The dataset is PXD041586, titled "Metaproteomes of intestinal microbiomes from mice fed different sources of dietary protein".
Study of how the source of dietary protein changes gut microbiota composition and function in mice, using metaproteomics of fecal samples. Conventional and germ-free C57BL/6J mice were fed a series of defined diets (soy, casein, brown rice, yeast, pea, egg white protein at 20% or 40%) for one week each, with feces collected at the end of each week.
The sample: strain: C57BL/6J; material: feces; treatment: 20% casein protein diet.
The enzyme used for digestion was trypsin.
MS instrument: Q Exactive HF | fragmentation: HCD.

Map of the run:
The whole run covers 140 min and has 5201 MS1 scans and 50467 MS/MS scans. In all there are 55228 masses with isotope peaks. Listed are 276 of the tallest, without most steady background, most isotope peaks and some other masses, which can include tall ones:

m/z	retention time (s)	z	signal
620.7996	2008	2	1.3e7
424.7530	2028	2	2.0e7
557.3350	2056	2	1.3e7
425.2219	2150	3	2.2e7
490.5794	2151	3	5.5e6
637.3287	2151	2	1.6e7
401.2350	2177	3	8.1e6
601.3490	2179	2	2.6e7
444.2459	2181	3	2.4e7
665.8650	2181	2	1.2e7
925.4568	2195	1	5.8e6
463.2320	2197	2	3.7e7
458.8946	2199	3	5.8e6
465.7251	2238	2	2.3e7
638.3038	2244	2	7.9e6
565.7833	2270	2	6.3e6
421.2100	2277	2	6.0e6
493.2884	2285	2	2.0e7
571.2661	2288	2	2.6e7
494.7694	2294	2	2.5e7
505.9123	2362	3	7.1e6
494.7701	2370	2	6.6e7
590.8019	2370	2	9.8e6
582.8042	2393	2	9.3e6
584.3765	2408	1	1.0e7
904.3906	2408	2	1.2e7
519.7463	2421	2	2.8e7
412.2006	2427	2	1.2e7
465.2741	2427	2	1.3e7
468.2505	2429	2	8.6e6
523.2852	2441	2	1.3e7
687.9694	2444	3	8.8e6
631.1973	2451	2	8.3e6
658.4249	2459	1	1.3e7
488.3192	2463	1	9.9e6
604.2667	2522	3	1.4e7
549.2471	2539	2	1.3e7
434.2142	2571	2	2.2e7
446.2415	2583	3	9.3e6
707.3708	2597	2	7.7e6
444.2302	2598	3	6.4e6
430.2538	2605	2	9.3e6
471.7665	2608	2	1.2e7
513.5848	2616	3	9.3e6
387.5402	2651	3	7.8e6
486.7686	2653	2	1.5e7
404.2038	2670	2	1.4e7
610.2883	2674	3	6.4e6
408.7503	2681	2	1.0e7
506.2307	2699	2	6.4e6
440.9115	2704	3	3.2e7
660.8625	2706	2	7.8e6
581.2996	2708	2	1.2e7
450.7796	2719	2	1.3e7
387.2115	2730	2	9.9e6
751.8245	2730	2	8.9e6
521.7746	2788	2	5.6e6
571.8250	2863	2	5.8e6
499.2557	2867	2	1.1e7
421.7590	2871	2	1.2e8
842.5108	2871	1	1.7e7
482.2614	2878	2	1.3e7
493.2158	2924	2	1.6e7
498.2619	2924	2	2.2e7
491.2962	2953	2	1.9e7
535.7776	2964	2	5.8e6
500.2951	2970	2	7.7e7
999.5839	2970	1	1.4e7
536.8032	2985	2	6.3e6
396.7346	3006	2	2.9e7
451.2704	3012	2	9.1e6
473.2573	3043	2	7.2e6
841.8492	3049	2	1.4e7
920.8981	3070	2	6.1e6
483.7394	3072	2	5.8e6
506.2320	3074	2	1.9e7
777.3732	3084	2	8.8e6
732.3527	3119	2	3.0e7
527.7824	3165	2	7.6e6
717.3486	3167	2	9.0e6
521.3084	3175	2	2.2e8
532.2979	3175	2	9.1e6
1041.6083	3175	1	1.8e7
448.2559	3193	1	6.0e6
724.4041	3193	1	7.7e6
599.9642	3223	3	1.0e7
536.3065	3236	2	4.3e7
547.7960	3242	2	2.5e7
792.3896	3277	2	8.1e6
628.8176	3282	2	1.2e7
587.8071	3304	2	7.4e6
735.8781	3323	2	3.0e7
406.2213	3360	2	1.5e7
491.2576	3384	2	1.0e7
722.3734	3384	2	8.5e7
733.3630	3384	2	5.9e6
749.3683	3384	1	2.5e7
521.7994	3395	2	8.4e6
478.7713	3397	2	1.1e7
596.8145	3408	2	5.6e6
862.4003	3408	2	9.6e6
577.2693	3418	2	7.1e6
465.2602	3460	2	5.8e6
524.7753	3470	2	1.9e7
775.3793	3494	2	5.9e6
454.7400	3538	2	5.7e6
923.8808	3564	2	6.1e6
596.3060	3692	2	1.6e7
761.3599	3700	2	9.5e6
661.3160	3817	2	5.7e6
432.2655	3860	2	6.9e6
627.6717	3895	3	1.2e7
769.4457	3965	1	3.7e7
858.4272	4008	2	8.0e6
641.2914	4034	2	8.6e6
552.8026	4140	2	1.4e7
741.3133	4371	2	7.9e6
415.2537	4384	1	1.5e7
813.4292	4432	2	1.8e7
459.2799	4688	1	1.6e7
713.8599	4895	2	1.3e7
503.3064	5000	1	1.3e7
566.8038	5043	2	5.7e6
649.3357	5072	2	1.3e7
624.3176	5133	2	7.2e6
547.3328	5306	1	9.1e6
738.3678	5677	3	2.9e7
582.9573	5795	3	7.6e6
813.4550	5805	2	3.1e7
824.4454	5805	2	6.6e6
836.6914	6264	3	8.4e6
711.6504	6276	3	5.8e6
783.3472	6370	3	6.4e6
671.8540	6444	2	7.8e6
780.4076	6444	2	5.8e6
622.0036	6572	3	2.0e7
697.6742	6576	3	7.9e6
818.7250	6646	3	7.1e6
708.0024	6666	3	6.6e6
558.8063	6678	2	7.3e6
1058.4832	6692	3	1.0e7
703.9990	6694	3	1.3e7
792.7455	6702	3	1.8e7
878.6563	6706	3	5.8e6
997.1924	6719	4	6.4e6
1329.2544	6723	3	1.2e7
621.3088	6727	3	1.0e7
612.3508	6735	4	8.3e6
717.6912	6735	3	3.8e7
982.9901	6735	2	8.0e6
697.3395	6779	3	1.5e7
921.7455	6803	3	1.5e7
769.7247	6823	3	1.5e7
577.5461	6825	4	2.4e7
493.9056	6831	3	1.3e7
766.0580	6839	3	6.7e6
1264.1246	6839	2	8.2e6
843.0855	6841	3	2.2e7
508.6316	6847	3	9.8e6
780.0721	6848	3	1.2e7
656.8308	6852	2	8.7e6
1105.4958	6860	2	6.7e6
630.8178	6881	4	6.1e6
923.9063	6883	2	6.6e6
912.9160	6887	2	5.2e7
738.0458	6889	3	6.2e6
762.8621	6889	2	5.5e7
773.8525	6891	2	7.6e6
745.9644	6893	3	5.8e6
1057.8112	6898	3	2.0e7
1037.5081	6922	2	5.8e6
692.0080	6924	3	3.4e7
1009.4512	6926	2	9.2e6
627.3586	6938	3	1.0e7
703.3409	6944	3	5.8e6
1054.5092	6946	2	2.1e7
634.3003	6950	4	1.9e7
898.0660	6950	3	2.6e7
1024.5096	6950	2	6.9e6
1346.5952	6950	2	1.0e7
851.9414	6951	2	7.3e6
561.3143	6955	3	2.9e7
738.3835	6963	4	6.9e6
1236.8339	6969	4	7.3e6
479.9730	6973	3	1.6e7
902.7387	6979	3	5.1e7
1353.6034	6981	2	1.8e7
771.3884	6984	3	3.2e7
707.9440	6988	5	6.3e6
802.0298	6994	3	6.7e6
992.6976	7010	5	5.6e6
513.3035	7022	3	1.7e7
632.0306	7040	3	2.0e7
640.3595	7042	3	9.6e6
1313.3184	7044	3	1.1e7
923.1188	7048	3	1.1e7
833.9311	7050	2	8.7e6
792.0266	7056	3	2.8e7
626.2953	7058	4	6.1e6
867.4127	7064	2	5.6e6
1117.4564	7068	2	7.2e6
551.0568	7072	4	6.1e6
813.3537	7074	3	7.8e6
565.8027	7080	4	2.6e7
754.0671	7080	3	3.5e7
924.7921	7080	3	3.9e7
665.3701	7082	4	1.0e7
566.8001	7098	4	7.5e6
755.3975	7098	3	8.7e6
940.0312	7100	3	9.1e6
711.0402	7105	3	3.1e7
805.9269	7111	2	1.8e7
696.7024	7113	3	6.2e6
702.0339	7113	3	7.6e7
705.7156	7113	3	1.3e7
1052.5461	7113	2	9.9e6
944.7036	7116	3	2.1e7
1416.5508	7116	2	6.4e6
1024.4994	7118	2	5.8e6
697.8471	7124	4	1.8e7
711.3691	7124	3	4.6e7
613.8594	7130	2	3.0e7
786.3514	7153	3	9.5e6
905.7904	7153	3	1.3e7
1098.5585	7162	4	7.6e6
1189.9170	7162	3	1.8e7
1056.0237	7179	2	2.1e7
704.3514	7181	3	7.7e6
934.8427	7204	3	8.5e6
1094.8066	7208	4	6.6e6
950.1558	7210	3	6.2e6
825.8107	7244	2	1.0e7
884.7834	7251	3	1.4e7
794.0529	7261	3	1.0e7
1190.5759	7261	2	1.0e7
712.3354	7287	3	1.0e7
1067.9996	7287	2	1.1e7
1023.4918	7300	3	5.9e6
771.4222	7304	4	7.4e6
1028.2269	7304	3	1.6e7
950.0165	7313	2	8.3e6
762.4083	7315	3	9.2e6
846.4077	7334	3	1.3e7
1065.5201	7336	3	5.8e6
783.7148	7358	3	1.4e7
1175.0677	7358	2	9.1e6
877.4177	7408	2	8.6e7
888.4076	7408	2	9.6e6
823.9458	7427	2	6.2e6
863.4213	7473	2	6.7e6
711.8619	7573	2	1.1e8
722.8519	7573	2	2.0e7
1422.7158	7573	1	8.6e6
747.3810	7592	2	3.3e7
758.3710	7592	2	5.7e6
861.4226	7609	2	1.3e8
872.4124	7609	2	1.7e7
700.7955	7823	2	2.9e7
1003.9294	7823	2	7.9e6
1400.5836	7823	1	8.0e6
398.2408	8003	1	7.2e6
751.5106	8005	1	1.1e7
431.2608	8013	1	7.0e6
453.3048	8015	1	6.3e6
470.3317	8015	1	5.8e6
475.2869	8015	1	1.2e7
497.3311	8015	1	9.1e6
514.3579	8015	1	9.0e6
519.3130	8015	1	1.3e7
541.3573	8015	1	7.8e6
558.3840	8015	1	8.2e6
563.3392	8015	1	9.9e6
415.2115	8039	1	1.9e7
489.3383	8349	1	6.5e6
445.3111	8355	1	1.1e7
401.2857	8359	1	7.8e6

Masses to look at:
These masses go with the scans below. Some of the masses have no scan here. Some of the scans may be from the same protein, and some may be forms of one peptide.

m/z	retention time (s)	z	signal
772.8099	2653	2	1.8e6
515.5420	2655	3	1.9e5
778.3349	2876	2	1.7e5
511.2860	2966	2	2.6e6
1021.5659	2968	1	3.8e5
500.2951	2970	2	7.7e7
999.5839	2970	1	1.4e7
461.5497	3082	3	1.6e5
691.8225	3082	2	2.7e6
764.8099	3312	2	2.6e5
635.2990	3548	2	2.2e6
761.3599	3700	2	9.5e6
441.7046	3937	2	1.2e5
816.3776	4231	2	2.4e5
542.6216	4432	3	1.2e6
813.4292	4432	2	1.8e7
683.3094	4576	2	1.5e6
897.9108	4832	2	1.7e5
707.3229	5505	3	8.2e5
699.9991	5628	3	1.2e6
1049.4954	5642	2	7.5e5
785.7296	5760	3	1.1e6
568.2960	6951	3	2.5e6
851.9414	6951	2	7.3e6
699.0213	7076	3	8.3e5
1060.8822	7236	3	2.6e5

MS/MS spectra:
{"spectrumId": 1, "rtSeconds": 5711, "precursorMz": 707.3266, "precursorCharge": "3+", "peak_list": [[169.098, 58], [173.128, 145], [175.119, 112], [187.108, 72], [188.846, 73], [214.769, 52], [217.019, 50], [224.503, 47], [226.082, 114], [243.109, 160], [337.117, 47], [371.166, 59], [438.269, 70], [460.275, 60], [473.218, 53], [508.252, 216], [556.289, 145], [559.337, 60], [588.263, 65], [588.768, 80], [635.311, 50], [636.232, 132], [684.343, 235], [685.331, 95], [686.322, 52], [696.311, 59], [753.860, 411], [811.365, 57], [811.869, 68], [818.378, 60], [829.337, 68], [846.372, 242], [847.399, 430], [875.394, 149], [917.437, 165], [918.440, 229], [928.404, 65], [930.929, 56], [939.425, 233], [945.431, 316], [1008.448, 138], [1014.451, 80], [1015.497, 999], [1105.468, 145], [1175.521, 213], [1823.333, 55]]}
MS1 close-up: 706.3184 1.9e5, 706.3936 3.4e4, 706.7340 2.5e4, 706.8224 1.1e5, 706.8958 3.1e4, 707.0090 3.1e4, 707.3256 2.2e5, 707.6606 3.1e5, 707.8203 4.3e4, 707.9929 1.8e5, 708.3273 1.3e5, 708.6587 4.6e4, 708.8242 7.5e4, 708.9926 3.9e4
Assigned peaks: 175.119 y1, 556.289 y4, 684.343 y5, 847.399 y6, 918.440 y7, 1015.497 y8, 508.252 y8++, 1175.521 y9, 588.263 y9++, 811.365 y13++, 875.394 y14++, 939.425 y15++, 243.109 b2, 371.166 b3, 636.232 b5, 846.372 b7, 945.431 b8, 1105.468 b9, 930.929 y15-NH3++, 226.082 b2-NH3, 829.337 b7-NH3, 928.404 b8-NH3, 818.378 a7, 917.437 a8, 169.098 PA internal, 588.768 y9++ isotope, 811.869 y13++ isotope
Suggested sequence: NQQQDPLVC[+57.0215]PAYQAYFR + a sodium ion in place of a proton (+21.982 Da) (site open), probability 0.90

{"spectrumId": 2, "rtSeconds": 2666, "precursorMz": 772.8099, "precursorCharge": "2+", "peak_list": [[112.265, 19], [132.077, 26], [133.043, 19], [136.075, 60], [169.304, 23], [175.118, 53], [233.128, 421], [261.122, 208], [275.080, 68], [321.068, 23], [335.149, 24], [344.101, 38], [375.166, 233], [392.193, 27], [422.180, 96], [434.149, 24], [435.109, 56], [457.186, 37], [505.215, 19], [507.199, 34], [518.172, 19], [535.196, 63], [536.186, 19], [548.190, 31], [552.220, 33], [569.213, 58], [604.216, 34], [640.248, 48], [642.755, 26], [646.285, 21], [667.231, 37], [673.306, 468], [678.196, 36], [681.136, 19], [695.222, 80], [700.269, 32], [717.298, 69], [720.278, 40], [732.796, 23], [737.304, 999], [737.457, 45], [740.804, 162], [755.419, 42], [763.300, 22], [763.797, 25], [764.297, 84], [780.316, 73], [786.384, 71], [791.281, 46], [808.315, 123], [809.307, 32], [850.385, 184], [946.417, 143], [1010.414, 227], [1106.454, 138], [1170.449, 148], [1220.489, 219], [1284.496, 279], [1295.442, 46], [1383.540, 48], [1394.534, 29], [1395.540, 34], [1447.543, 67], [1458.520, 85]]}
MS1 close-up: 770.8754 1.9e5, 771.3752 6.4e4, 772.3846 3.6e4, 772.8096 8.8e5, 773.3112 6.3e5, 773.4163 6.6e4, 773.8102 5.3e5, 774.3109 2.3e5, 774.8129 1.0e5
Assigned peaks: 175.118 y1, 335.149 y2, 422.180 y3, 569.213 y4, 640.248 y5, 737.304 y6, 850.385 y7, 1010.414 y8, 1170.449 y9, 1284.496 y10, 642.755 y10++, 1447.543 y11, 261.122 b2, 375.166 b3, 535.196 b4, 695.222 b5, 808.315 b6, 505.215 y4-CH4SO, 673.306 y6-CH4SO, 720.278 y6-NH3, 786.384 y7-CH4SO, 946.417 y8-CH4SO, 1106.454 y9-CH4SO, 1220.489 y10-CH4SO, 518.172 b4-NH3, 678.196 b5-NH3, 791.281 b6-NH3, 233.128 a2, 507.199 a4, 667.231 a5, 780.316 a6, 740.804 prec-CH4SO++, 763.797 prec-H2O++, 764.297 prec-NH3++, 275.080 NC[+57.0215] internal, 321.068 C[+57.0215]C[+57.0215] internal, 434.149 C[+57.0215]C[+57.0215]L internal, 435.109 NC[+57.0215]C[+57.0215] internal, 548.190 NC[+57.0215]C[+57.0215]L internal, 133.043 immonium C(cam), 136.075 immonium Y
Suggested sequence: PYNC[+57.0215]C[+57.0215]LPAM[+15.9949]SC[+57.0215]R, probability 0.99

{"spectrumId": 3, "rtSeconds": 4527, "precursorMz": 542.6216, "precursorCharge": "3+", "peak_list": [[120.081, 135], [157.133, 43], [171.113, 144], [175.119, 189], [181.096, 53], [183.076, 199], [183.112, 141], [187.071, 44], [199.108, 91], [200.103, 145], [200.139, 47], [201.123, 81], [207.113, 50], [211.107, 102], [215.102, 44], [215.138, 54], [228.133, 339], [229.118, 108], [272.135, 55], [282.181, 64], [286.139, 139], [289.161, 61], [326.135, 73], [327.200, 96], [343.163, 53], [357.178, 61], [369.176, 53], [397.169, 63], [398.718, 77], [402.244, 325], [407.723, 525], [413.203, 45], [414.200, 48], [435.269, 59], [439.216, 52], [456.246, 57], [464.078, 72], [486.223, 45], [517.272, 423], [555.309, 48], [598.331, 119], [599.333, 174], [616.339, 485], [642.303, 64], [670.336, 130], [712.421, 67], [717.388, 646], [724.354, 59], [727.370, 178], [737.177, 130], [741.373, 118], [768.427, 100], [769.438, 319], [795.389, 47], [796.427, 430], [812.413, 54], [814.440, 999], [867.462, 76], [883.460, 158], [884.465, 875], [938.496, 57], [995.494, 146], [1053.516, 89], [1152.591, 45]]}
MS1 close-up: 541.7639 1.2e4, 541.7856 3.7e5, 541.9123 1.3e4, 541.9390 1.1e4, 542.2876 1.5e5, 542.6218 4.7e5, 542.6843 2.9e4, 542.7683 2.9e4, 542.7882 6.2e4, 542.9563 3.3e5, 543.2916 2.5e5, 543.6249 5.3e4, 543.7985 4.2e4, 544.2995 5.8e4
Assigned peaks: 175.119 y1, 289.161 y2, 402.244 y3, 517.272 y4, 616.339 y5, 717.388 y6, 814.440 y7, 407.723 y7++, 228.133 b2, 327.200 b3, 456.246 b4, 555.309 b5, 670.336 b6, 741.373 b7, 812.413 b8, 272.135 y2-NH3, 598.331 y5-H2O, 796.427 y7-H2O, 398.718 y7-H2O++, 867.462 y8-H2O, 938.496 y9-H2O, 1152.591 y11-H2O, 211.107 b2-NH3, 439.216 b4-NH3, 724.354 b7-NH3, 795.389 b8-NH3, 200.139 a2, 171.113 PT-CO internal, 181.096 PT-H2O internal, 183.112 TV-H2O internal, 187.071 DA internal, 199.108 PT internal, 201.123 TV internal, 215.102 VD internal, 229.118 VE internal, 286.139 VDA internal, 343.163 NVE internal, 357.178 VDAA internal, 413.203 PTVD internal
Suggested sequence: LNVEVDAAPTVDLNR, probability 0.99

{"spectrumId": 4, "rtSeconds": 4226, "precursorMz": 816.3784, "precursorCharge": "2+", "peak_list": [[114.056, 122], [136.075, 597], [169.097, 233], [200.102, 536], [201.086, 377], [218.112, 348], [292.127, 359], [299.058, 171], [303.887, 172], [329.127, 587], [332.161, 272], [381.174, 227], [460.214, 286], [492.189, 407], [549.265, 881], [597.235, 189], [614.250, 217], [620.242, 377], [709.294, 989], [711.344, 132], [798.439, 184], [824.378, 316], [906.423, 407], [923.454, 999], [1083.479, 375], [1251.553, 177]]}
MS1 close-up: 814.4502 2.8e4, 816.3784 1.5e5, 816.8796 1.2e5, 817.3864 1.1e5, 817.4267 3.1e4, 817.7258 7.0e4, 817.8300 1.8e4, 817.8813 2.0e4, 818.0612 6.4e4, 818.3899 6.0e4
Assigned peaks: 218.112 y2, 381.174 y3, 549.265 y5, 709.294 y6, 614.250 b5, 824.378 b7, 923.454 b8, 1083.479 b9, 200.102 y2-H2O, 201.086 y2-NH3, 906.423 b8-NH3, 169.097 PA internal, 292.127 YQ internal, 329.127 C[+57.0215]PA internal, 332.161 PAY internal, 460.214 PAYQ internal, 492.189 C[+57.0215]PAY internal, 136.075 immonium Y
Suggested sequence: NQQQDPLVC[+57.0215]PAYQA, probability 0.90

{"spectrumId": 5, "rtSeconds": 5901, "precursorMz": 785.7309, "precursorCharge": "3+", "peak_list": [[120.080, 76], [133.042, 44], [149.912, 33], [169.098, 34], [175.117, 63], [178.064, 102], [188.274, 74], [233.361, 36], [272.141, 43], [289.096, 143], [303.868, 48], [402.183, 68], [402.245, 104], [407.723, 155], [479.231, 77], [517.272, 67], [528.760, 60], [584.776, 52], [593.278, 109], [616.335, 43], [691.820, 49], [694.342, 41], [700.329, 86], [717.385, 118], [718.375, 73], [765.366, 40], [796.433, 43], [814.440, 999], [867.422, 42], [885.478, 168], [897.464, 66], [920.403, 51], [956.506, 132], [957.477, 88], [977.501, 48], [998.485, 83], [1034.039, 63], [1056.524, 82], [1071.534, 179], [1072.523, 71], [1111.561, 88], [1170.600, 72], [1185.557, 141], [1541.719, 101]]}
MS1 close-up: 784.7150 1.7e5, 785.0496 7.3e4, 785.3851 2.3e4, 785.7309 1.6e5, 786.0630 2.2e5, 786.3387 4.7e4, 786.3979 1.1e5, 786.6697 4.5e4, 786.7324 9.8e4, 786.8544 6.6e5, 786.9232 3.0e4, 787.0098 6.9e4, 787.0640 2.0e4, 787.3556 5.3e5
Against scan 3, this peptide measures about 729.33 Da heavier. The peaks in common include that scan's y1, y3, y4, y5, y6, y7 and y7++. Shifted by that mass: that scan's b3 to 1056.524 (b9 here), b4 to 1185.557 (b10 here), b8 to 1541.719 (b14 here).
Assigned peaks: 175.117 y1, 402.245 y3, 517.272 y4, 616.335 y5, 717.385 y6, 814.440 y7, 407.723 y7++, 885.478 y8, 956.506 y9, 1071.534 y10, 1170.600 y11, 977.501 y18++, 1034.039 y19++, 289.096 b2, 402.183 b3, 479.231 b8++, 1056.524 b9, 528.760 b9++, 1185.557 b10, 593.278 b10++, 700.329 b12++, 1541.719 b14, 272.141 y2-NH3, 796.433 y7-H2O, 584.776 b10-NH3++, 691.820 b12-NH3++, 133.042 a1, 169.098 AP internal
Suggested sequence: C[+57.0215]QLGDRLNVEVDAAPTVDLNR, probability 0.99

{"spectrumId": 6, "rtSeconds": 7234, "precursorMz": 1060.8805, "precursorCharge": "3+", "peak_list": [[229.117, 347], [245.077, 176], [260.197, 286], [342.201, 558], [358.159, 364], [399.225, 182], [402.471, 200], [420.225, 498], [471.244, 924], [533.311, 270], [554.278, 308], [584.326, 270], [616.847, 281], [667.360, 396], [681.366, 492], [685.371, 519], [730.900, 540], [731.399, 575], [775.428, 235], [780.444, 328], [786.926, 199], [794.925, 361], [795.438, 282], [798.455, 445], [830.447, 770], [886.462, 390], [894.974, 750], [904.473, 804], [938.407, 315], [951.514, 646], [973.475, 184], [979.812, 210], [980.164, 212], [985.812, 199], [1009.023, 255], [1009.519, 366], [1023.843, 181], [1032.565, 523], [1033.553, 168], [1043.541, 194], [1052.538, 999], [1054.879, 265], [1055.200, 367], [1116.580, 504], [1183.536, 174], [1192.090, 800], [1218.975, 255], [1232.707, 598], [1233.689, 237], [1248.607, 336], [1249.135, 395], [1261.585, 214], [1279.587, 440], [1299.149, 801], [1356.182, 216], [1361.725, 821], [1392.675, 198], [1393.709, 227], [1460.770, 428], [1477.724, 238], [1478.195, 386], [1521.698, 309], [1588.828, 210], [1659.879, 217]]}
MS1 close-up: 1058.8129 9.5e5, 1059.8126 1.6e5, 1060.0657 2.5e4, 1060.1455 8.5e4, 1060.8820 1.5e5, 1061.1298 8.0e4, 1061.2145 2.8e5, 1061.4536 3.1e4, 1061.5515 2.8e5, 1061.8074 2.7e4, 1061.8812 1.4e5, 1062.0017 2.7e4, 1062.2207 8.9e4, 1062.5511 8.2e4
Assigned peaks: 260.197 y2, 420.225 y3, 533.311 y4, 775.428 y6, 904.473 y7, 1032.565 y8, 616.847 y10++, 1361.725 y11, 681.366 y11++, 730.900 y12++, 1588.828 y13, 794.925 y13++, 1659.879 y14, 830.447 y14++, 894.974 y15++, 951.514 y16++, 1009.023 y17++, 1052.538 y18++, 1116.580 y19++, 1192.090 y20++, 1248.607 y21++, 1299.149 y22++, 1477.724 y25++, 342.201 b3, 471.244 b4, 584.326 b5, 685.371 b6, 798.455 b7, 1279.587 b11, 1392.675 b12, 886.462 y7-H2O, 1043.541 y18-H2O++, 667.360 b6-H2O, 780.444 b7-H2O, 1261.585 b11-H2O, 1054.879 prec-H2O+++, 1055.200 prec-NH3+++, 229.117 LD internal, 245.077 DE internal, 358.159 LDE internal, 731.399 y12++ isotope, 1009.519 y17++ isotope
Suggested sequence: ILDELTLC[+47.9847]KSDLEAQVESLKEELLC[+57.0215]LK, probability 0.45; or ILDELTLC[+47.9847]KSDLEAQVESLKEELIC[+57.0215]LK, probability 0.45

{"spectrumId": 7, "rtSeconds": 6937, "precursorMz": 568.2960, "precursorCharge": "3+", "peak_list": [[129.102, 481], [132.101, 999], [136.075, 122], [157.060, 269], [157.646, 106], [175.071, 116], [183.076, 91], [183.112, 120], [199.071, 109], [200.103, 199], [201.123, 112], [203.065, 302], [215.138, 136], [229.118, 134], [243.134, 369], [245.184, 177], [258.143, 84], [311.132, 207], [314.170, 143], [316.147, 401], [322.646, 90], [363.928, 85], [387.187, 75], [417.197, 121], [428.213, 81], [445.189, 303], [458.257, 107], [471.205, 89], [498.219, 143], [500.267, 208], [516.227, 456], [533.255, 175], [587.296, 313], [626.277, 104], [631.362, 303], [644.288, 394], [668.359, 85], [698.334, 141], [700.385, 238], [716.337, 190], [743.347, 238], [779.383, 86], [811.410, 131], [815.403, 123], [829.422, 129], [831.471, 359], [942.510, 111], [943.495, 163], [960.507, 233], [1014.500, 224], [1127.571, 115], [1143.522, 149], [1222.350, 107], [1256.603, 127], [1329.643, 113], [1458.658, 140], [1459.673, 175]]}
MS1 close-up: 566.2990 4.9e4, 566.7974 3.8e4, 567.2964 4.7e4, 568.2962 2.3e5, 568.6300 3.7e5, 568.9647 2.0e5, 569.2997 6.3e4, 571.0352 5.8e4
Assigned peaks: 132.101 y1, 245.184 y2, 631.362 y5, 831.471 y7, 960.507 y8, 203.065 b2, 316.147 b3, 445.189 b4, 516.227 b5, 644.288 b6, 743.347 b7, 1329.643 b12, 942.510 y8-H2O, 943.495 y8-NH3, 498.219 b5-H2O, 626.277 b6-H2O, 175.071 a2, 417.197 a4, 183.112 SL-H2O internal, 200.103 AQ internal, 201.123 SL internal, 215.138 LE-CO internal, 229.118 DL internal, 243.134 LE internal, 258.143 KE internal, 314.170 LEA internal, 387.187 KEE internal, 428.213 EAQV internal, 458.257 ESLK internal, 500.267 LKEE internal
Suggested sequence: SDLEAQVESLKEELL, probability 0.50; or SDLEAQVESLKEELI, probability 0.50

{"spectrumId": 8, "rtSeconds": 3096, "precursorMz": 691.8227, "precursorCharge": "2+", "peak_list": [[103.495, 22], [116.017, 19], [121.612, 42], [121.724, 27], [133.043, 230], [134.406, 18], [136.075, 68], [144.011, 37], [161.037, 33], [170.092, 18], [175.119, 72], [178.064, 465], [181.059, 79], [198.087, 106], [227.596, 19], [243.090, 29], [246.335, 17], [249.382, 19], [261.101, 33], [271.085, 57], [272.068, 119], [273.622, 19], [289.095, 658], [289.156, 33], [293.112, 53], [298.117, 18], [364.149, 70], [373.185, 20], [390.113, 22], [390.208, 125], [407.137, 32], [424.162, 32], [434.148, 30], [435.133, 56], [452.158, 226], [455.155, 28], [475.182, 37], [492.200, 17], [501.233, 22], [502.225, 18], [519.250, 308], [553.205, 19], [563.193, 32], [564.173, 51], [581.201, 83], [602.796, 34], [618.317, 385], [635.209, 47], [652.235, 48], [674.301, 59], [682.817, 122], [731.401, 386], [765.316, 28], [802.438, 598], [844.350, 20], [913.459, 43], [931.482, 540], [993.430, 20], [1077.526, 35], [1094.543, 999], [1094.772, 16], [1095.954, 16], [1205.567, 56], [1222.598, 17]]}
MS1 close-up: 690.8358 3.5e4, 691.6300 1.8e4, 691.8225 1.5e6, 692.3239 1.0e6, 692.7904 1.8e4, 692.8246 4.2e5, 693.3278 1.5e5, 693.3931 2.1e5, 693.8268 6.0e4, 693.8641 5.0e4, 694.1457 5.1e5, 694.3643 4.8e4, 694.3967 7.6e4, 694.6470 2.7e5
Assigned peaks: 175.119 y1, 390.208 y3, 519.250 y4, 618.317 y5, 731.401 y6, 802.438 y7, 931.482 y8, 1094.543 y9, 1222.598 y10, 289.095 b2, 452.158 b3, 581.201 b4, 652.235 b5, 765.316 b6, 993.430 b8, 373.185 y3-NH3, 502.225 y4-NH3, 1077.526 y9-NH3, 1205.567 y10-NH3, 602.796 y10-H2O++, 271.085 b2-H2O, 272.068 b2-NH3, 434.148 b3-H2O, 435.133 b3-NH3, 563.193 b4-H2O, 564.173 b4-NH3, 635.209 b5-NH3, 133.043 a1, 261.101 a2, 424.162 a3, 553.205 a4, 682.817 prec-H2O++, 293.112 YE internal, 364.149 YEA internal, 136.075 immonium Y
Suggested sequence: C[+57.0215]QYEALVETNR, probability 0.99

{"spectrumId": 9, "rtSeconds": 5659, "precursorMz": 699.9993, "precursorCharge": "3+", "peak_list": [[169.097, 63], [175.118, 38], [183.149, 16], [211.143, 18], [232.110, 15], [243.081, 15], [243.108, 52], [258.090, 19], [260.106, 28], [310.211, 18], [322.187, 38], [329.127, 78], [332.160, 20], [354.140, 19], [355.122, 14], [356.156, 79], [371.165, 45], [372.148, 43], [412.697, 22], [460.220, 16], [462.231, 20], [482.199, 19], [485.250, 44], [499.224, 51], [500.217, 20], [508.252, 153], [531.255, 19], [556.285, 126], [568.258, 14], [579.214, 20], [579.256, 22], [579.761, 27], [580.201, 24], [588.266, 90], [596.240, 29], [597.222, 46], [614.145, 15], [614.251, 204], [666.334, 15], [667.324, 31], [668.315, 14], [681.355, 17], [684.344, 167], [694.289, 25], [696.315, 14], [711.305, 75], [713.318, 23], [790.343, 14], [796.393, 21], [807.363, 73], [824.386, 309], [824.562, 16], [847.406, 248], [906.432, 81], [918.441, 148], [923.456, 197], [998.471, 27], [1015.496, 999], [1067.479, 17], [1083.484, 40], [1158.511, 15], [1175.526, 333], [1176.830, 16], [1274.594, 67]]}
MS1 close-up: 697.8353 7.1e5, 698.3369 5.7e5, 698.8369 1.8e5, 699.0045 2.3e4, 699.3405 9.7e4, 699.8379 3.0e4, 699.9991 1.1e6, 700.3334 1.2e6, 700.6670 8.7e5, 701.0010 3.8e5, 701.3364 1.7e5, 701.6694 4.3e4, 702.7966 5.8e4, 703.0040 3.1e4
Compared with scan 1, this peptide measures about 21.98 Da lighter. Recurring here: scan 1's y4, y5, y6, y7, y8, y8++, y9 and y9++. Moved by the same mass: that scan's b5 to 614.251, b7 to 824.386, b8 to 923.456, b9 to 1083.484.
Assigned peaks: 175.118 y1, 322.187 y2, 485.250 y3, 556.285 y4, 684.344 y5, 847.406 y6, 918.441 y7, 1015.496 y8, 508.252 y8++, 1175.526 y9, 588.266 y9++, 1274.594 y10, 243.108 b2, 371.165 b3, 499.224 b4, 614.251 b5, 711.305 b6, 824.386 b7, 923.456 b8, 1083.484 b9, 667.324 y5-NH3, 998.471 y8-NH3, 354.140 b3-NH3, 482.199 b4-NH3, 596.240 b5-H2O, 597.222 b5-NH3, 807.363 b7-NH3, 906.432 b8-NH3, 796.393 a7, 169.097 PA internal, 183.149 PL-CO internal, 211.143 PL internal, 232.110 VC[+57.0215]-CO internal, 258.090 C[+57.0215]P internal, 260.106 VC[+57.0215] internal, 310.211 PLV internal, 329.127 C[+57.0215]PA internal, 332.160 PAY internal, 372.148 QQD internal, 460.220 PAYQ internal, 531.255 PAYQA internal
Suggested sequence: NQQQDPLVC[+57.0215]PAYQAYFR, probability 0.99

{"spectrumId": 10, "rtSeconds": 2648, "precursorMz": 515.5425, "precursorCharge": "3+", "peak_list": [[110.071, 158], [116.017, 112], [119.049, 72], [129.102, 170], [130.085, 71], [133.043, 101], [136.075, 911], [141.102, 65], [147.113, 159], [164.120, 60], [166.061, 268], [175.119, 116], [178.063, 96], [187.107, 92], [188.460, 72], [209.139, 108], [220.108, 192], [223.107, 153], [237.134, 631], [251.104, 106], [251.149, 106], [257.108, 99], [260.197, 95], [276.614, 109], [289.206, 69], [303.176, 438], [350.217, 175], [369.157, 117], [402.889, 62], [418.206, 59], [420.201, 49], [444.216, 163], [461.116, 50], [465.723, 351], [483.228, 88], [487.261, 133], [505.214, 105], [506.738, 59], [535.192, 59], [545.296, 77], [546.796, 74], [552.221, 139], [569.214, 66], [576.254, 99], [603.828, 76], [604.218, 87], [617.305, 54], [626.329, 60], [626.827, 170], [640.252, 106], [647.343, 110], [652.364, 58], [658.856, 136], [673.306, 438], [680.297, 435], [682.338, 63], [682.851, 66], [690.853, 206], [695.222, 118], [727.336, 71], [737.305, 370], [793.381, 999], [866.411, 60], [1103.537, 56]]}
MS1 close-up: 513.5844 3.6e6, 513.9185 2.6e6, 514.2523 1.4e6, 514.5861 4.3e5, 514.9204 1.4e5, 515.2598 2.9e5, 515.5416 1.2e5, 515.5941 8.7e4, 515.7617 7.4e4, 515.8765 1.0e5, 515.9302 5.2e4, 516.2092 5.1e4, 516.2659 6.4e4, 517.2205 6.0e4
Same neutral mass as scan 2, in a different charge state and at about the same time. The peaks in common include scan 2's b4, b5, y1, y4, y5 and y6.
Assigned peaks: 175.119 y1, 569.214 y4, 640.252 y5, 737.305 y6, 369.157 y6++, 535.192 b4, 695.222 b5, 505.214 y4-CH4SO, 576.254 y5-CH4SO, 673.306 y6-CH4SO, 133.043 immonium C(cam), 136.075 immonium Y
Suggested sequence: PYNC[+57.0215]C[+57.0215]LPAM[+15.9949]SC[+57.0215]R, probability 0.99

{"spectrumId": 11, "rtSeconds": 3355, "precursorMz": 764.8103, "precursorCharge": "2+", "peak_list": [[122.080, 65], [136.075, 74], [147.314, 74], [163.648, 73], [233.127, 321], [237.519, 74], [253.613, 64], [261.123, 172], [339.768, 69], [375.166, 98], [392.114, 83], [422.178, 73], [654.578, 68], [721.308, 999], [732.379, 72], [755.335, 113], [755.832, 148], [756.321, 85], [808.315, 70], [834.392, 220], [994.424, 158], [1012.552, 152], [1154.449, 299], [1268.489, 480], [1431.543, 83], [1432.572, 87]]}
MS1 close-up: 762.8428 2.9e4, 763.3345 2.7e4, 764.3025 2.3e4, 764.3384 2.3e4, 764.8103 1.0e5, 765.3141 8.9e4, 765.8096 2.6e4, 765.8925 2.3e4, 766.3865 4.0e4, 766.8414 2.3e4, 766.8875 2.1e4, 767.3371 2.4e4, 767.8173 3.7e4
Compared with scan 2, the neutral mass is about 16.00 Da lighter. Recurring here: that scan's b2, b3, b6 and y3. Moved by the same mass: scan 2's y6 to 721.308, y7 to 834.392, y8 to 994.424, y9 to 1154.449, y10 to 1268.489.
Assigned peaks: 422.178 y3, 721.308 y6, 834.392 y7, 994.424 y8, 1154.449 y9, 1268.489 y10, 1431.543 y11, 261.123 b2, 375.166 b3, 808.315 b6, 233.127 a2, 136.075 immonium Y
Suggested sequence: PYNC[+57.0215]C[+57.0215]LPAMSC[+57.0215]R, probability 0.99

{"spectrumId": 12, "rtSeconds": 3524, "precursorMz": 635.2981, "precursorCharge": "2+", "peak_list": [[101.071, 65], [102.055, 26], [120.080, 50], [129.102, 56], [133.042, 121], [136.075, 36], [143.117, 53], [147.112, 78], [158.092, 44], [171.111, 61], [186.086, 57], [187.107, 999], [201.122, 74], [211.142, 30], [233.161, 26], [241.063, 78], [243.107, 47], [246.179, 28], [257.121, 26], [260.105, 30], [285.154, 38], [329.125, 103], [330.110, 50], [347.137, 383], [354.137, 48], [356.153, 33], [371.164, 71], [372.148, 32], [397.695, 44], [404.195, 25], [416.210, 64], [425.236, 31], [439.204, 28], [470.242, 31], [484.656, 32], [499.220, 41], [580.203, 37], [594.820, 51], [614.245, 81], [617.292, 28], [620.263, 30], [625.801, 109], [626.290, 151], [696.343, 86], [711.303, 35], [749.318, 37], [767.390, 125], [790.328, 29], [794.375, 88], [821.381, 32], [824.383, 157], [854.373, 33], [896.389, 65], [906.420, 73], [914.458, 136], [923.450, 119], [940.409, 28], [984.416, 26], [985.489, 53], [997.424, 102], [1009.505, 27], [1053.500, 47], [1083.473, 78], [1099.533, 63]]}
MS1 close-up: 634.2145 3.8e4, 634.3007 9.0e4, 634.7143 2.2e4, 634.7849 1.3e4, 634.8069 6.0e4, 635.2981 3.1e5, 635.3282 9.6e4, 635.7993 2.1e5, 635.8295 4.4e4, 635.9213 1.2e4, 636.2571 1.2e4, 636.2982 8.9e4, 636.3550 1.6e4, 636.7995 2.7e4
Against scan 4, the neutral mass is about 362.16 Da lighter. Shared peaks include that scan's b5, b7, b8 and b9. Moved by the same mass: scan 4's y5 to 187.107 (y2 here), y6 to 347.137 (y3 here).
Assigned peaks: 187.107 y2, 347.137 y3, 243.107 b2, 371.164 b3, 499.220 b4, 614.245 b5, 711.303 b6, 824.383 b7, 923.450 b8, 1083.473 b9, 329.125 y3-H2O, 354.137 b3-NH3, 906.420 b8-NH3, 626.290 prec-H2O++, 211.142 PL internal, 257.121 QQ internal, 260.105 VC[+57.0215] internal, 372.148 QQD internal, 425.236 DPLV internal, 470.242 PLVC[+57.0215] internal, 101.071 immonium Q, 133.042 immonium C(cam)
Suggested sequence: NQQQDPLVC[+57.0215]PA, probability 0.99

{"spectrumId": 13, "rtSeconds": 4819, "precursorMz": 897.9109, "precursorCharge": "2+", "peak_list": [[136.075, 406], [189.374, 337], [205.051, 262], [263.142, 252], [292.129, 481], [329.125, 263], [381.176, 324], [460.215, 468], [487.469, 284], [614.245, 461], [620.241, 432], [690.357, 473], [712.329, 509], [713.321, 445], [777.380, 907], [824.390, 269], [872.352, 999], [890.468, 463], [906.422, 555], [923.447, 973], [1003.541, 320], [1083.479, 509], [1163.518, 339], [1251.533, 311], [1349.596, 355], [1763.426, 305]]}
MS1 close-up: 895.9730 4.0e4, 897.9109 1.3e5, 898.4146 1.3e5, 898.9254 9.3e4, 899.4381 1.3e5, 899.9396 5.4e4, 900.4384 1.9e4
Relative to scan 4, this peptide measures about 163.06 Da heavier. Shared peaks include scan 4's b5, b7, b8 and b9. Shifted by that mass: that scan's y2 to 381.176 (y3 here), y5 to 712.329 (y6 here), y6 to 872.352 (y7 here).
Assigned peaks: 381.176 y3, 712.329 y6, 872.352 y7, 614.245 b5, 824.390 b7, 923.447 b8, 1083.479 b9, 906.422 b8-NH3, 1163.518 b10-NH3, 329.125 C[+57.0215]PA internal, 460.215 PAYQ internal, 136.075 immonium Y
Suggested sequence: NQQQDPLVC[+57.0215]PAYQAY, probability 0.90

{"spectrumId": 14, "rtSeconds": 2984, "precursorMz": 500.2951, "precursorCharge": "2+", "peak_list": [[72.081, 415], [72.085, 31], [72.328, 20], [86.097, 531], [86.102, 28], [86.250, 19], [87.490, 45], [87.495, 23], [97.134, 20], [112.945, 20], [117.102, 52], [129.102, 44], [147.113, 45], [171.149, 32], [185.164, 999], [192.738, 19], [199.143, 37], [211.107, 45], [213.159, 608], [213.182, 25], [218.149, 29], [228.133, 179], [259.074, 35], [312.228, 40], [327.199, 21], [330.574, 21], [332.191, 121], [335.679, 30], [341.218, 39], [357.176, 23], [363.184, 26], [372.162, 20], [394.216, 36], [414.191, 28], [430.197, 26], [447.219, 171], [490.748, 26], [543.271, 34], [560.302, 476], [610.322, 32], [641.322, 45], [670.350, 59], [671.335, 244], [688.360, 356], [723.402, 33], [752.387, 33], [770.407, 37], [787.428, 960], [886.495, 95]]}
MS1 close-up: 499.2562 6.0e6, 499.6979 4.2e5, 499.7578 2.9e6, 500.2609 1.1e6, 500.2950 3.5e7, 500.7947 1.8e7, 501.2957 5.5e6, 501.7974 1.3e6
Assigned peaks: 147.113 y1, 218.149 y2, 332.191 y3, 447.219 y4, 560.302 y5, 688.360 y6, 787.428 y7, 394.216 y7++, 886.495 y8, 213.159 b2, 312.228 b3, 129.102 y1-H2O, 543.271 y5-NH3, 670.350 y6-H2O, 671.335 y6-NH3, 335.679 y6-H2O++, 770.407 y7-NH3, 185.164 a2, 171.149 VV-CO internal, 199.143 VV internal, 228.133 VQ internal, 327.199 VVQ internal, 341.218 VQI internal, 357.176 QID internal, 72.081 immonium V, 86.097 immonium L/I
Suggested sequence: LVVQIDNAK, probability 0.99

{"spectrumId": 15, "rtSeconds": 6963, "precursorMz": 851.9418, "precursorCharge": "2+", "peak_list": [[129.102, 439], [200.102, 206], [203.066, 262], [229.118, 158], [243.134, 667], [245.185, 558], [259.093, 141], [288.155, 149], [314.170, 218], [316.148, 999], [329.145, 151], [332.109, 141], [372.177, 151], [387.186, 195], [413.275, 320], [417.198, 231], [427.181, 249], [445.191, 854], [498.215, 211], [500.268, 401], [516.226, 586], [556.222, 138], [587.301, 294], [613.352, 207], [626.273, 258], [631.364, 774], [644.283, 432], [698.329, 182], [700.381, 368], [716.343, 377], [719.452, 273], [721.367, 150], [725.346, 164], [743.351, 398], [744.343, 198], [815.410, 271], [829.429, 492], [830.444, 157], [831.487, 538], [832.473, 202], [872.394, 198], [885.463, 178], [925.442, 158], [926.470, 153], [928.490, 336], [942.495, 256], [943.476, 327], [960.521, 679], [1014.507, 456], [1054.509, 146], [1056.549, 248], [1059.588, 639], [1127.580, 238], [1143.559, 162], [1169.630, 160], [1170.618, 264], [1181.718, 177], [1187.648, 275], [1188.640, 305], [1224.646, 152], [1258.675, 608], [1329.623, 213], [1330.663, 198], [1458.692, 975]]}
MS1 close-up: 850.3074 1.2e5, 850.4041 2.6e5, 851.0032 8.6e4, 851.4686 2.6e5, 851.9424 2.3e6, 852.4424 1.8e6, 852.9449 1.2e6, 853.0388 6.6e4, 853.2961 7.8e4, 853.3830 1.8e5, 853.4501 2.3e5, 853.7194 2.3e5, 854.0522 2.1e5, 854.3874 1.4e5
Assigned peaks: 245.185 y2, 631.364 y5, 831.487 y7, 960.521 y8, 1059.588 y9, 1187.648 y10, 1258.675 y11, 203.066 b2, 316.148 b3, 445.191 b4, 516.226 b5, 644.283 b6, 743.351 b7, 872.394 b8, 1458.692 b13, 613.352 y5-H2O, 1169.630 y10-H2O, 1170.618 y10-NH3, 427.181 b4-H2O, 498.215 b5-H2O, 626.273 b6-H2O, 725.346 b7-H2O, 1054.509 b10-H2O, 288.155 a3, 417.198 a4, 200.102 AQ internal, 229.118 DL internal, 243.134 LE internal, 259.093 EE internal, 314.170 LEA internal, 329.145 EAQ internal, 372.177 EEL internal, 387.186 KEE internal, 500.268 LKEE internal
Suggested sequence: SDLEAQVESLKEELL, probability 0.50; or SDLEAQVESLKEELI, probability 0.50

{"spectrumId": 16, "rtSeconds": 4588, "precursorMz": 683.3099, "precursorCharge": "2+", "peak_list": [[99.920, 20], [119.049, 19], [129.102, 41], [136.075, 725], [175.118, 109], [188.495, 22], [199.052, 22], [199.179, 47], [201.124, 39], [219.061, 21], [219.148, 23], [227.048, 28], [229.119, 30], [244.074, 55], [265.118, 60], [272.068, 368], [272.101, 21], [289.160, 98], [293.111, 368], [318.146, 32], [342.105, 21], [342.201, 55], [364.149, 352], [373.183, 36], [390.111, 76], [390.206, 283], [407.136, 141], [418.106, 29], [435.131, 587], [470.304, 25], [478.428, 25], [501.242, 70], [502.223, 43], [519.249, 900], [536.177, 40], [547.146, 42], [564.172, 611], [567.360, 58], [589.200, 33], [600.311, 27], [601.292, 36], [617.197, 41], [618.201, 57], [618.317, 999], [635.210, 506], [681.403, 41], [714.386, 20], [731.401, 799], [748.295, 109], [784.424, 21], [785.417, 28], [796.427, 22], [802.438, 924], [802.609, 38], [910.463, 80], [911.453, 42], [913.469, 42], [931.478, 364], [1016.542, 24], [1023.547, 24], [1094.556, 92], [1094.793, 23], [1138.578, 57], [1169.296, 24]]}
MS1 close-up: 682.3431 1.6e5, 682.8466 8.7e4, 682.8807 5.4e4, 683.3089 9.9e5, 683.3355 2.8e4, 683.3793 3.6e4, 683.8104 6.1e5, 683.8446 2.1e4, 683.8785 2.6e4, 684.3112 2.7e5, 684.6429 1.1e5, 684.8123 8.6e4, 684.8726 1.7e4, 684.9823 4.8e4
Compared with scan 8, this peptide measures about 17.03 Da lighter. Recurring here: that scan's y1, y3, y4, y5, y6, y7 and y8. Moved by the same mass: scan 8's b2 to 272.068, b3 to 435.131, b4 to 564.172, b5 to 635.210, b6 to 748.295.
Assigned peaks: 175.118 y1, 289.160 y2, 390.206 y3, 519.249 y4, 618.317 y5, 731.401 y6, 802.438 y7, 931.478 y8, 272.068 b2, 435.131 b3, 564.172 b4, 635.210 b5, 748.295 b6, 373.183 y3-NH3, 501.242 y4-H2O, 502.223 y4-NH3, 600.311 y5-H2O, 601.292 y5-NH3, 784.424 y7-H2O, 785.417 y7-NH3, 913.469 y8-H2O, 418.106 b3-NH3, 547.146 b4-NH3, 617.197 b5-H2O, 244.074 a2, 407.136 a3, 536.177 a4, 201.124 VE-CO internal, 229.119 VE internal, 265.118 YE-CO internal, 293.111 YE internal, 342.201 LVE internal, 364.149 YEA internal, 136.075 immonium Y
Suggested sequence: C[+57.0215]Q[-17.0265]YEALVETNR, probability 0.75

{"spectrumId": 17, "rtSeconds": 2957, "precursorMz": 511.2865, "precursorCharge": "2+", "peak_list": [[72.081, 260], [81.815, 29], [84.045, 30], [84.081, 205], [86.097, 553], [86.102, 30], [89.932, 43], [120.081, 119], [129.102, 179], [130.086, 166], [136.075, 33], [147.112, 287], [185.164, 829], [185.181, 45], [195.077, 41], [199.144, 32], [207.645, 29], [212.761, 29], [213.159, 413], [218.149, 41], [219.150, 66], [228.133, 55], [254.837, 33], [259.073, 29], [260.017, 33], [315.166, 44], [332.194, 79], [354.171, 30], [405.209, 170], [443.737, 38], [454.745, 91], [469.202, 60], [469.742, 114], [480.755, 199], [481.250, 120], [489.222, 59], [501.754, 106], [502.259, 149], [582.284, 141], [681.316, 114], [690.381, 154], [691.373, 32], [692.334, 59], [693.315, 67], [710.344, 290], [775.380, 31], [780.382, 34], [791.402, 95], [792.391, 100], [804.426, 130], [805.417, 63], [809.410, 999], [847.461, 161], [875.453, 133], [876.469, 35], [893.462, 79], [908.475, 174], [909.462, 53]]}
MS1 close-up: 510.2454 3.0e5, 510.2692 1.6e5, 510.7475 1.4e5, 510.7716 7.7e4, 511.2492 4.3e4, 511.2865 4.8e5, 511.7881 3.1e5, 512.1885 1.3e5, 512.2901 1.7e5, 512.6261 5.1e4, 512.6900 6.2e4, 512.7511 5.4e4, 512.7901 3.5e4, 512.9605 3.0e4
Compared with scan 14, the neutral mass is about 21.98 Da heavier. The peaks in common include scan 14's b2, y1, y2 and y3. Moved by the same mass, divided by the ion's charge: scan 14's y4 to 469.202, y5 to 582.284, y6 to 710.344, y7 to 809.410, y7++ to 405.209.
Assigned peaks: 147.112 y1, 218.149 y2, 332.194 y3, 469.202 y4, 582.284 y5, 710.344 y6, 809.410 y7, 405.209 y7++, 908.475 y8, 454.745 y8++, 213.159 b2, 690.381 b6, 804.426 b7, 875.453 b8, 129.102 y1-H2O, 130.086 y1-NH3, 315.166 y3-NH3, 692.334 y6-H2O, 693.315 y6-NH3, 791.402 y7-H2O, 792.391 y7-NH3, 185.164 a2, 847.461 a8, 199.144 VV internal, 228.133 VQ internal, 72.081 immonium V, 84.045 immonium Q-NH3, 84.081 immonium K-NH3, 86.097 immonium L/I
Suggested sequence: LVVQIDNAK and a sodium ion in place of a proton (+21.982 Da), position not fixed by the fragments, probability 0.90

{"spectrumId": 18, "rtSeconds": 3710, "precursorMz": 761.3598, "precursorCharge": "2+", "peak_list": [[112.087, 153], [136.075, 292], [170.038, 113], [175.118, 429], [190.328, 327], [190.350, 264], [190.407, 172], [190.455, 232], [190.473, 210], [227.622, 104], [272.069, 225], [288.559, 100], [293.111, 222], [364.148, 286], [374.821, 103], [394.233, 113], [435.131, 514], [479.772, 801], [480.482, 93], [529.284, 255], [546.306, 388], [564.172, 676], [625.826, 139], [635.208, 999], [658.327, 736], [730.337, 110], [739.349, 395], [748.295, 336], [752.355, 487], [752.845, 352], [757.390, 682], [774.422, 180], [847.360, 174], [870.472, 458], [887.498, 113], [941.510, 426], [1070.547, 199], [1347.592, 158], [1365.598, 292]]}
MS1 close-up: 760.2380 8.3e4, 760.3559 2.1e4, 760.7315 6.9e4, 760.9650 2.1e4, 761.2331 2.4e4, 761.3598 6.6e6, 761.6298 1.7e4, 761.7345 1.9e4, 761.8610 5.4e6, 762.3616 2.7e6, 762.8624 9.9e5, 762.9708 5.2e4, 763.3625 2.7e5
Assigned peaks: 175.118 y1, 546.306 y4, 774.422 y6, 887.498 y7, 479.772 y8++, 625.826 y10++, 272.069 b2, 435.131 b3, 564.172 b4, 635.208 b5, 748.295 b6, 847.360 b7, 1347.592 b11, 529.284 y4-NH3, 658.327 y5-NH3, 757.390 y6-NH3, 870.472 y7-NH3, 941.510 y8-NH3, 1070.547 y9-NH3, 752.355 prec-H2O++, 752.845 prec-NH3++, 293.111 YE internal, 364.148 YEA internal, 112.087 immonium R-NH3, 136.075 immonium Y
Suggested sequence: C[+57.0215]Q[-17.0265]YEALVETNRR, probability 0.90

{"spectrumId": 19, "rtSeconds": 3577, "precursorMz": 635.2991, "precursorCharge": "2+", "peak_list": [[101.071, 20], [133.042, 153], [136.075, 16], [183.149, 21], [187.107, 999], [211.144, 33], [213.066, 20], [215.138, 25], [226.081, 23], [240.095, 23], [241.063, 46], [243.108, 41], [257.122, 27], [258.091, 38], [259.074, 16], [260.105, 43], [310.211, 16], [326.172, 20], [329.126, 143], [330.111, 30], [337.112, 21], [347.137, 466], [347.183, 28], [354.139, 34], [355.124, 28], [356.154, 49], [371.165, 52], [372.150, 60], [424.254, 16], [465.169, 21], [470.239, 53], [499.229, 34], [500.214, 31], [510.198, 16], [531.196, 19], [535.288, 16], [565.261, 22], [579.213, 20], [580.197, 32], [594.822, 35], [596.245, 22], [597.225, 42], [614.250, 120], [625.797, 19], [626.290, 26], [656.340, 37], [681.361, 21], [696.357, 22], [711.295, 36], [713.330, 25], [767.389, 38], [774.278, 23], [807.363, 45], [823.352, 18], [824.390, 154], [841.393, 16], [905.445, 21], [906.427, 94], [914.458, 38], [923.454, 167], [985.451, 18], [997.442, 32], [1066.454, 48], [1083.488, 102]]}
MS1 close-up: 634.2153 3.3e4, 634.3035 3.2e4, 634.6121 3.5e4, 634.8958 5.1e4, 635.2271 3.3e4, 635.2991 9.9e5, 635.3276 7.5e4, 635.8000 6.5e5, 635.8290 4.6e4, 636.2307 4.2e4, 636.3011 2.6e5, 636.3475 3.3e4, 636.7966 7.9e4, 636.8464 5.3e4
The same precursor as scan 12. Recurring here: that scan's b4, b5, b6, b7, b8, b9, y2 and y3.
Assigned peaks: 187.107 y2, 347.137 y3, 656.340 y6, 243.108 b2, 371.165 b3, 499.229 b4, 614.250 b5, 711.295 b6, 824.390 b7, 923.454 b8, 1083.488 b9, 329.126 y3-H2O, 226.081 b2-NH3, 354.139 b3-NH3, 596.245 b5-H2O, 597.225 b5-NH3, 807.363 b7-NH3, 905.445 b8-H2O, 906.427 b8-NH3, 1066.454 b9-NH3, 626.290 prec-H2O++, 183.149 PL-CO internal, 211.144 PL internal, 257.122 QQ internal, 258.091 C[+57.0215]P internal, 260.105 VC[+57.0215] internal, 310.211 PLV internal, 326.172 DPL internal, 372.150 QQD internal, 470.239 PLVC[+57.0215] internal, 101.071 immonium Q, 133.042 immonium C(cam)
Suggested sequence: NQQQDPLVC[+57.0215]PA, probability 0.99

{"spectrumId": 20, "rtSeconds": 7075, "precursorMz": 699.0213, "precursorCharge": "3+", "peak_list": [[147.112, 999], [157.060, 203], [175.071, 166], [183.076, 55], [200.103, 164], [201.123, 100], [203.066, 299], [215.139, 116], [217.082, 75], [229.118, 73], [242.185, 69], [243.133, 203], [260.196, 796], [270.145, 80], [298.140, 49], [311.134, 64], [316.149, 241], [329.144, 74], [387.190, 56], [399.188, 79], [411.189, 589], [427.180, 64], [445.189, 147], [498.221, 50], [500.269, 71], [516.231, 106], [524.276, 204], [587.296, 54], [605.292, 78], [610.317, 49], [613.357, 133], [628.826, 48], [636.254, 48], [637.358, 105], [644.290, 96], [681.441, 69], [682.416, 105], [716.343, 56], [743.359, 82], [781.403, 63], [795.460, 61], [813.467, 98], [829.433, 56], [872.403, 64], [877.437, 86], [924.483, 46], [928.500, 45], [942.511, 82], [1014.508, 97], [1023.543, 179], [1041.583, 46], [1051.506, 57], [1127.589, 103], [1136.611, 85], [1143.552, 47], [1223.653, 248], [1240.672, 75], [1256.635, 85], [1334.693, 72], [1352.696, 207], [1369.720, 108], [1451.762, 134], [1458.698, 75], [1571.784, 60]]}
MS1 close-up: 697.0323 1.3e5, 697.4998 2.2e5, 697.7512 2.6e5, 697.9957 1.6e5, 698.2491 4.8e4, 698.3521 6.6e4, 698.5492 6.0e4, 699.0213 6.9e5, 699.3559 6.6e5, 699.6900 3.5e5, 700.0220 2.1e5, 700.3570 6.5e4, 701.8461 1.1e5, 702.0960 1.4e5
Assigned peaks: 147.112 y1, 260.196 y2, 411.189 y3, 524.276 y4, 637.358 y5, 1023.543 y8, 1136.611 y9, 1223.653 y10, 1352.696 y11, 1451.762 y12, 203.066 b2, 316.149 b3, 445.189 b4, 516.231 b5, 644.290 b6, 743.359 b7, 872.403 b8, 1458.698 b13, 1571.784 b14, 242.185 y2-H2O, 877.437 y7-H2O, 1334.693 y11-H2O, 781.403 y13-H2O++, 298.140 b3-H2O, 427.180 b4-H2O, 498.221 b5-H2O, 175.071 a2, 200.103 AQ internal, 201.123 SL internal, 215.139 LE-CO internal, 217.082 ES internal, 229.118 DL internal, 243.133 LE internal, 311.134 EAQ-H2O internal, 329.144 EAQ internal, 387.190 KEE internal, 500.269 LKEE internal
Suggested sequence: SDLEAQVESLKEELLC[+47.9847]LK, probability 0.45; or SDLEAQVESLKEELIC[+47.9847]LK, probability 0.45

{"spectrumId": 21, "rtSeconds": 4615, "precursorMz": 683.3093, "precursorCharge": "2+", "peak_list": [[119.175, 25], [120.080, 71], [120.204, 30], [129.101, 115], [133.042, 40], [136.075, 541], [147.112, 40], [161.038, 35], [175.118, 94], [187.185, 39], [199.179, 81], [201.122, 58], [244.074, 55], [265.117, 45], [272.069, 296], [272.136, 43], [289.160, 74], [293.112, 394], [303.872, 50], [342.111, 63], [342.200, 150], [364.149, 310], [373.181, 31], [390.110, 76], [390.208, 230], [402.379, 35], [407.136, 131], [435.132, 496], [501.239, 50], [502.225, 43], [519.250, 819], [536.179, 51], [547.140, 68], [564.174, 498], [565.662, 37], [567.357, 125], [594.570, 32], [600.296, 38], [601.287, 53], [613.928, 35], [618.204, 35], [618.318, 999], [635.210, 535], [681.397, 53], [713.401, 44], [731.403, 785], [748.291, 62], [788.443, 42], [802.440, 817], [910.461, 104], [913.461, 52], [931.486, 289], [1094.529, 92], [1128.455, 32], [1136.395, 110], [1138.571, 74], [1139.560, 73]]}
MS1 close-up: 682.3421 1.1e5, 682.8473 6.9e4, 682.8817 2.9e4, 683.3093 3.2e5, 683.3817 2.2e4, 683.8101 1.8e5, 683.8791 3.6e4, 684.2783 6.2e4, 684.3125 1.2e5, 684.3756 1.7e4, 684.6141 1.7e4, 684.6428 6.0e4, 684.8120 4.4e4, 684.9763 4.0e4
Against scan 8, this peptide measures about 17.03 Da lighter. The peaks in common include scan 8's y1, y3, y4, y5, y6, y7 and y8. Moved by the same mass: scan 8's b2 to 272.069, b3 to 435.132, b4 to 564.174, b5 to 635.210, b6 to 748.291.
Assigned peaks: 175.118 y1, 289.160 y2, 390.208 y3, 519.250 y4, 618.318 y5, 731.403 y6, 802.440 y7, 931.486 y8, 272.069 b2, 435.132 b3, 564.174 b4, 635.210 b5, 748.291 b6, 272.136 y2-NH3, 373.181 y3-NH3, 501.239 y4-H2O, 502.225 y4-NH3, 601.287 y5-NH3, 913.461 y8-H2O, 133.042 a1, 244.074 a2, 407.136 a3, 536.179 a4, 265.117 YE-CO internal, 293.112 YE internal, 342.200 LVE internal, 364.149 YEA internal, 136.075 immonium Y
Suggested sequence: C[+57.0215]Q[-17.0265]YEALVETNR, probability 0.75

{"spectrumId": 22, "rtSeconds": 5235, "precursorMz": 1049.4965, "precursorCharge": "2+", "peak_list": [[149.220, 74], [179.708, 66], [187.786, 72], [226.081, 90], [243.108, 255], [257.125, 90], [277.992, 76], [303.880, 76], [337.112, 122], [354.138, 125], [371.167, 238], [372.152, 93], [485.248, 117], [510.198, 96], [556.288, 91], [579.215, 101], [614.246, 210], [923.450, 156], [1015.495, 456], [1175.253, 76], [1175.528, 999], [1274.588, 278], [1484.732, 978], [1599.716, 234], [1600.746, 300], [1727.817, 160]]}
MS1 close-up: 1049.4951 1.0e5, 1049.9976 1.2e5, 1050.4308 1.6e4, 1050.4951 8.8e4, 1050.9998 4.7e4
Same neutral mass as scan 9, at another charge, but 7 min earlier. Recurring here: scan 9's b3, b5, b8, y3, y4, y8, y9 and y10.
Assigned peaks: 485.248 y3, 556.288 y4, 1015.495 y8, 1175.528 y9, 1274.588 y10, 1484.732 y12, 1727.817 y14, 243.108 b2, 371.167 b3, 614.246 b5, 923.450 b8, 226.081 b2-NH3, 354.138 b3-NH3, 257.125 QQ internal, 372.152 QQD internal
Suggested sequence: NQQQDPLVC[+57.0215]PAYQAYFR, probability 0.99

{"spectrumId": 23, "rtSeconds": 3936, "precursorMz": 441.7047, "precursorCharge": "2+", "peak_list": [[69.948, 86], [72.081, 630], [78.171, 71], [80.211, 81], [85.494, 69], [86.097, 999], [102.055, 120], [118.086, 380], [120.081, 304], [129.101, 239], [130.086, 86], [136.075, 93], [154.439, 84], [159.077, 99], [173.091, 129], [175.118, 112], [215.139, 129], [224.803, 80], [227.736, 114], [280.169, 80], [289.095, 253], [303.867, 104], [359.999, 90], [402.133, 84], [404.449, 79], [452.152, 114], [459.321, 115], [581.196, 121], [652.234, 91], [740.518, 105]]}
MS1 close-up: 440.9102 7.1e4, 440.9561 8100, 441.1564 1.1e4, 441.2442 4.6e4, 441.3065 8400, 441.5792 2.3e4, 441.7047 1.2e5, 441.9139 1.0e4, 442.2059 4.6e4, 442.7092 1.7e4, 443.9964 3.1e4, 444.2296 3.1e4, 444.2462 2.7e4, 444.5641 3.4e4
Against scan 8, the neutral mass is about 500.24 Da lighter. The peaks in common include scan 8's b2, b3, b4 and b5. Shifted by that mass: scan 8's y5 to 118.086 (y1 here).
Assigned peaks: 118.086 y1, 289.095 b2, 452.152 b3, 581.196 b4, 652.234 b5, 72.081 immonium V, 86.097 immonium L/I, 102.055 immonium E, 136.075 immonium Y
Suggested sequence: C[+57.0215]QYEALV, probability 0.95

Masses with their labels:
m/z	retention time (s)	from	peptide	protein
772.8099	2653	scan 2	PYNC[+57.0215]C[+57.0215]LPAM[+15.9949]SC[+57.0215]R	Krt33a (or a close relative), a contaminant
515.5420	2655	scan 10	PYNC[+57.0215]C[+57.0215]LPAM[+15.9949]SC[+57.0215]R	Krt33a (or a close relative), a contaminant
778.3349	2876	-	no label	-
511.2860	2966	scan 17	LVVQIDNAK plus a sodium ion in place of a proton (+21.982 Da), site not determined	Krt33a (or a close relative), a contaminant
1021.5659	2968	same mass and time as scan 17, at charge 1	LVVQIDNAK with a sodium ion in place of a proton (+21.982 Da); the site is not settled	Krt33a (or a close relative), a contaminant
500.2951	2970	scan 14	LVVQIDNAK	Krt33a (or a close relative), a contaminant
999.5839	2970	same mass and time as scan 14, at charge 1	LVVQIDNAK	Krt33a (or a close relative), a contaminant
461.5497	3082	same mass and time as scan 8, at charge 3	C[+57.0215]QYEALVETNR	Krt33a (or a close relative), a contaminant
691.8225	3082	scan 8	C[+57.0215]QYEALVETNR	Krt33a (or a close relative), a contaminant
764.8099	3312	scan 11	PYNC[+57.0215]C[+57.0215]LPAMSC[+57.0215]R	Krt33a (or a close relative), a contaminant
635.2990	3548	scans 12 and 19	NQQQDPLVC[+57.0215]PA	Krt33a (or a close relative), a contaminant
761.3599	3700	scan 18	C[+57.0215]Q[-17.0265]YEALVETNRR	Krt33a (or a close relative), a contaminant
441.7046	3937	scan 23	C[+57.0215]QYEALV	Krt33a (or a close relative), a contaminant
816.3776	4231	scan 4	NQQQDPLVC[+57.0215]PAYQA	Krt33a (or a close relative), a contaminant
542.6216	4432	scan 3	LNVEVDAAPTVDLNR	Krt33a (or a close relative), a contaminant
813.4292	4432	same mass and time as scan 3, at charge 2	LNVEVDAAPTVDLNR	Krt33a (or a close relative), a contaminant
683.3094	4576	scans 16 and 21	C[+57.0215]Q[-17.0265]YEALVETNR (uncertain)	Krt33a (or a close relative), a contaminant, if the peptide is right
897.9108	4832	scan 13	NQQQDPLVC[+57.0215]PAYQAY	Krt33a (or a close relative), a contaminant
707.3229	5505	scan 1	NQQQDPLVC[+57.0215]PAYQAYFR plus a sodium ion in place of a proton (+21.982 Da), site not determined	Krt33a (or a close relative), a contaminant
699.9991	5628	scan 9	NQQQDPLVC[+57.0215]PAYQAYFR	Krt33a (or a close relative), a contaminant
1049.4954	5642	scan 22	NQQQDPLVC[+57.0215]PAYQAYFR	Krt33a (or a close relative), a contaminant
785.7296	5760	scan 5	C[+57.0215]QLGDRLNVEVDAAPTVDLNR	Krt33a (or a close relative), a contaminant
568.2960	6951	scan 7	SDLEAQVESLKEELL (I or L uncertain)	Krt33a (or a close relative), a contaminant
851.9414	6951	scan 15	SDLEAQVESLKEELL (I or L uncertain)	Krt33a (or a close relative), a contaminant
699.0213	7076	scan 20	SDLEAQVESLKEELLC[+47.9847]LK (I or L uncertain)	Krt33a (or a close relative), a contaminant
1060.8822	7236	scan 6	ILDELTLC[+47.9847]KSDLEAQVESLKEELLC[+57.0215]LK (I or L uncertain)	Krt33a (or a close relative), a contaminant

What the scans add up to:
- Scans 1, 2, 3, 4, 5, 6, 7, 8, 9, 10, 11, 12, 13, 14, 15, 17, 18, 19, 20, 22 and 23: 14 peptides of Keratin, type I cuticular Ha3-I (Krt33a, Q8K0Y2, Mus musculus), a common contaminant. These scans cover residues 2-13, 92-108, 127-135, 165-191, 203-223 and 230-241 of its 404 residues. Each could also come from a close relative. Scans 16 and 21 may belong here too.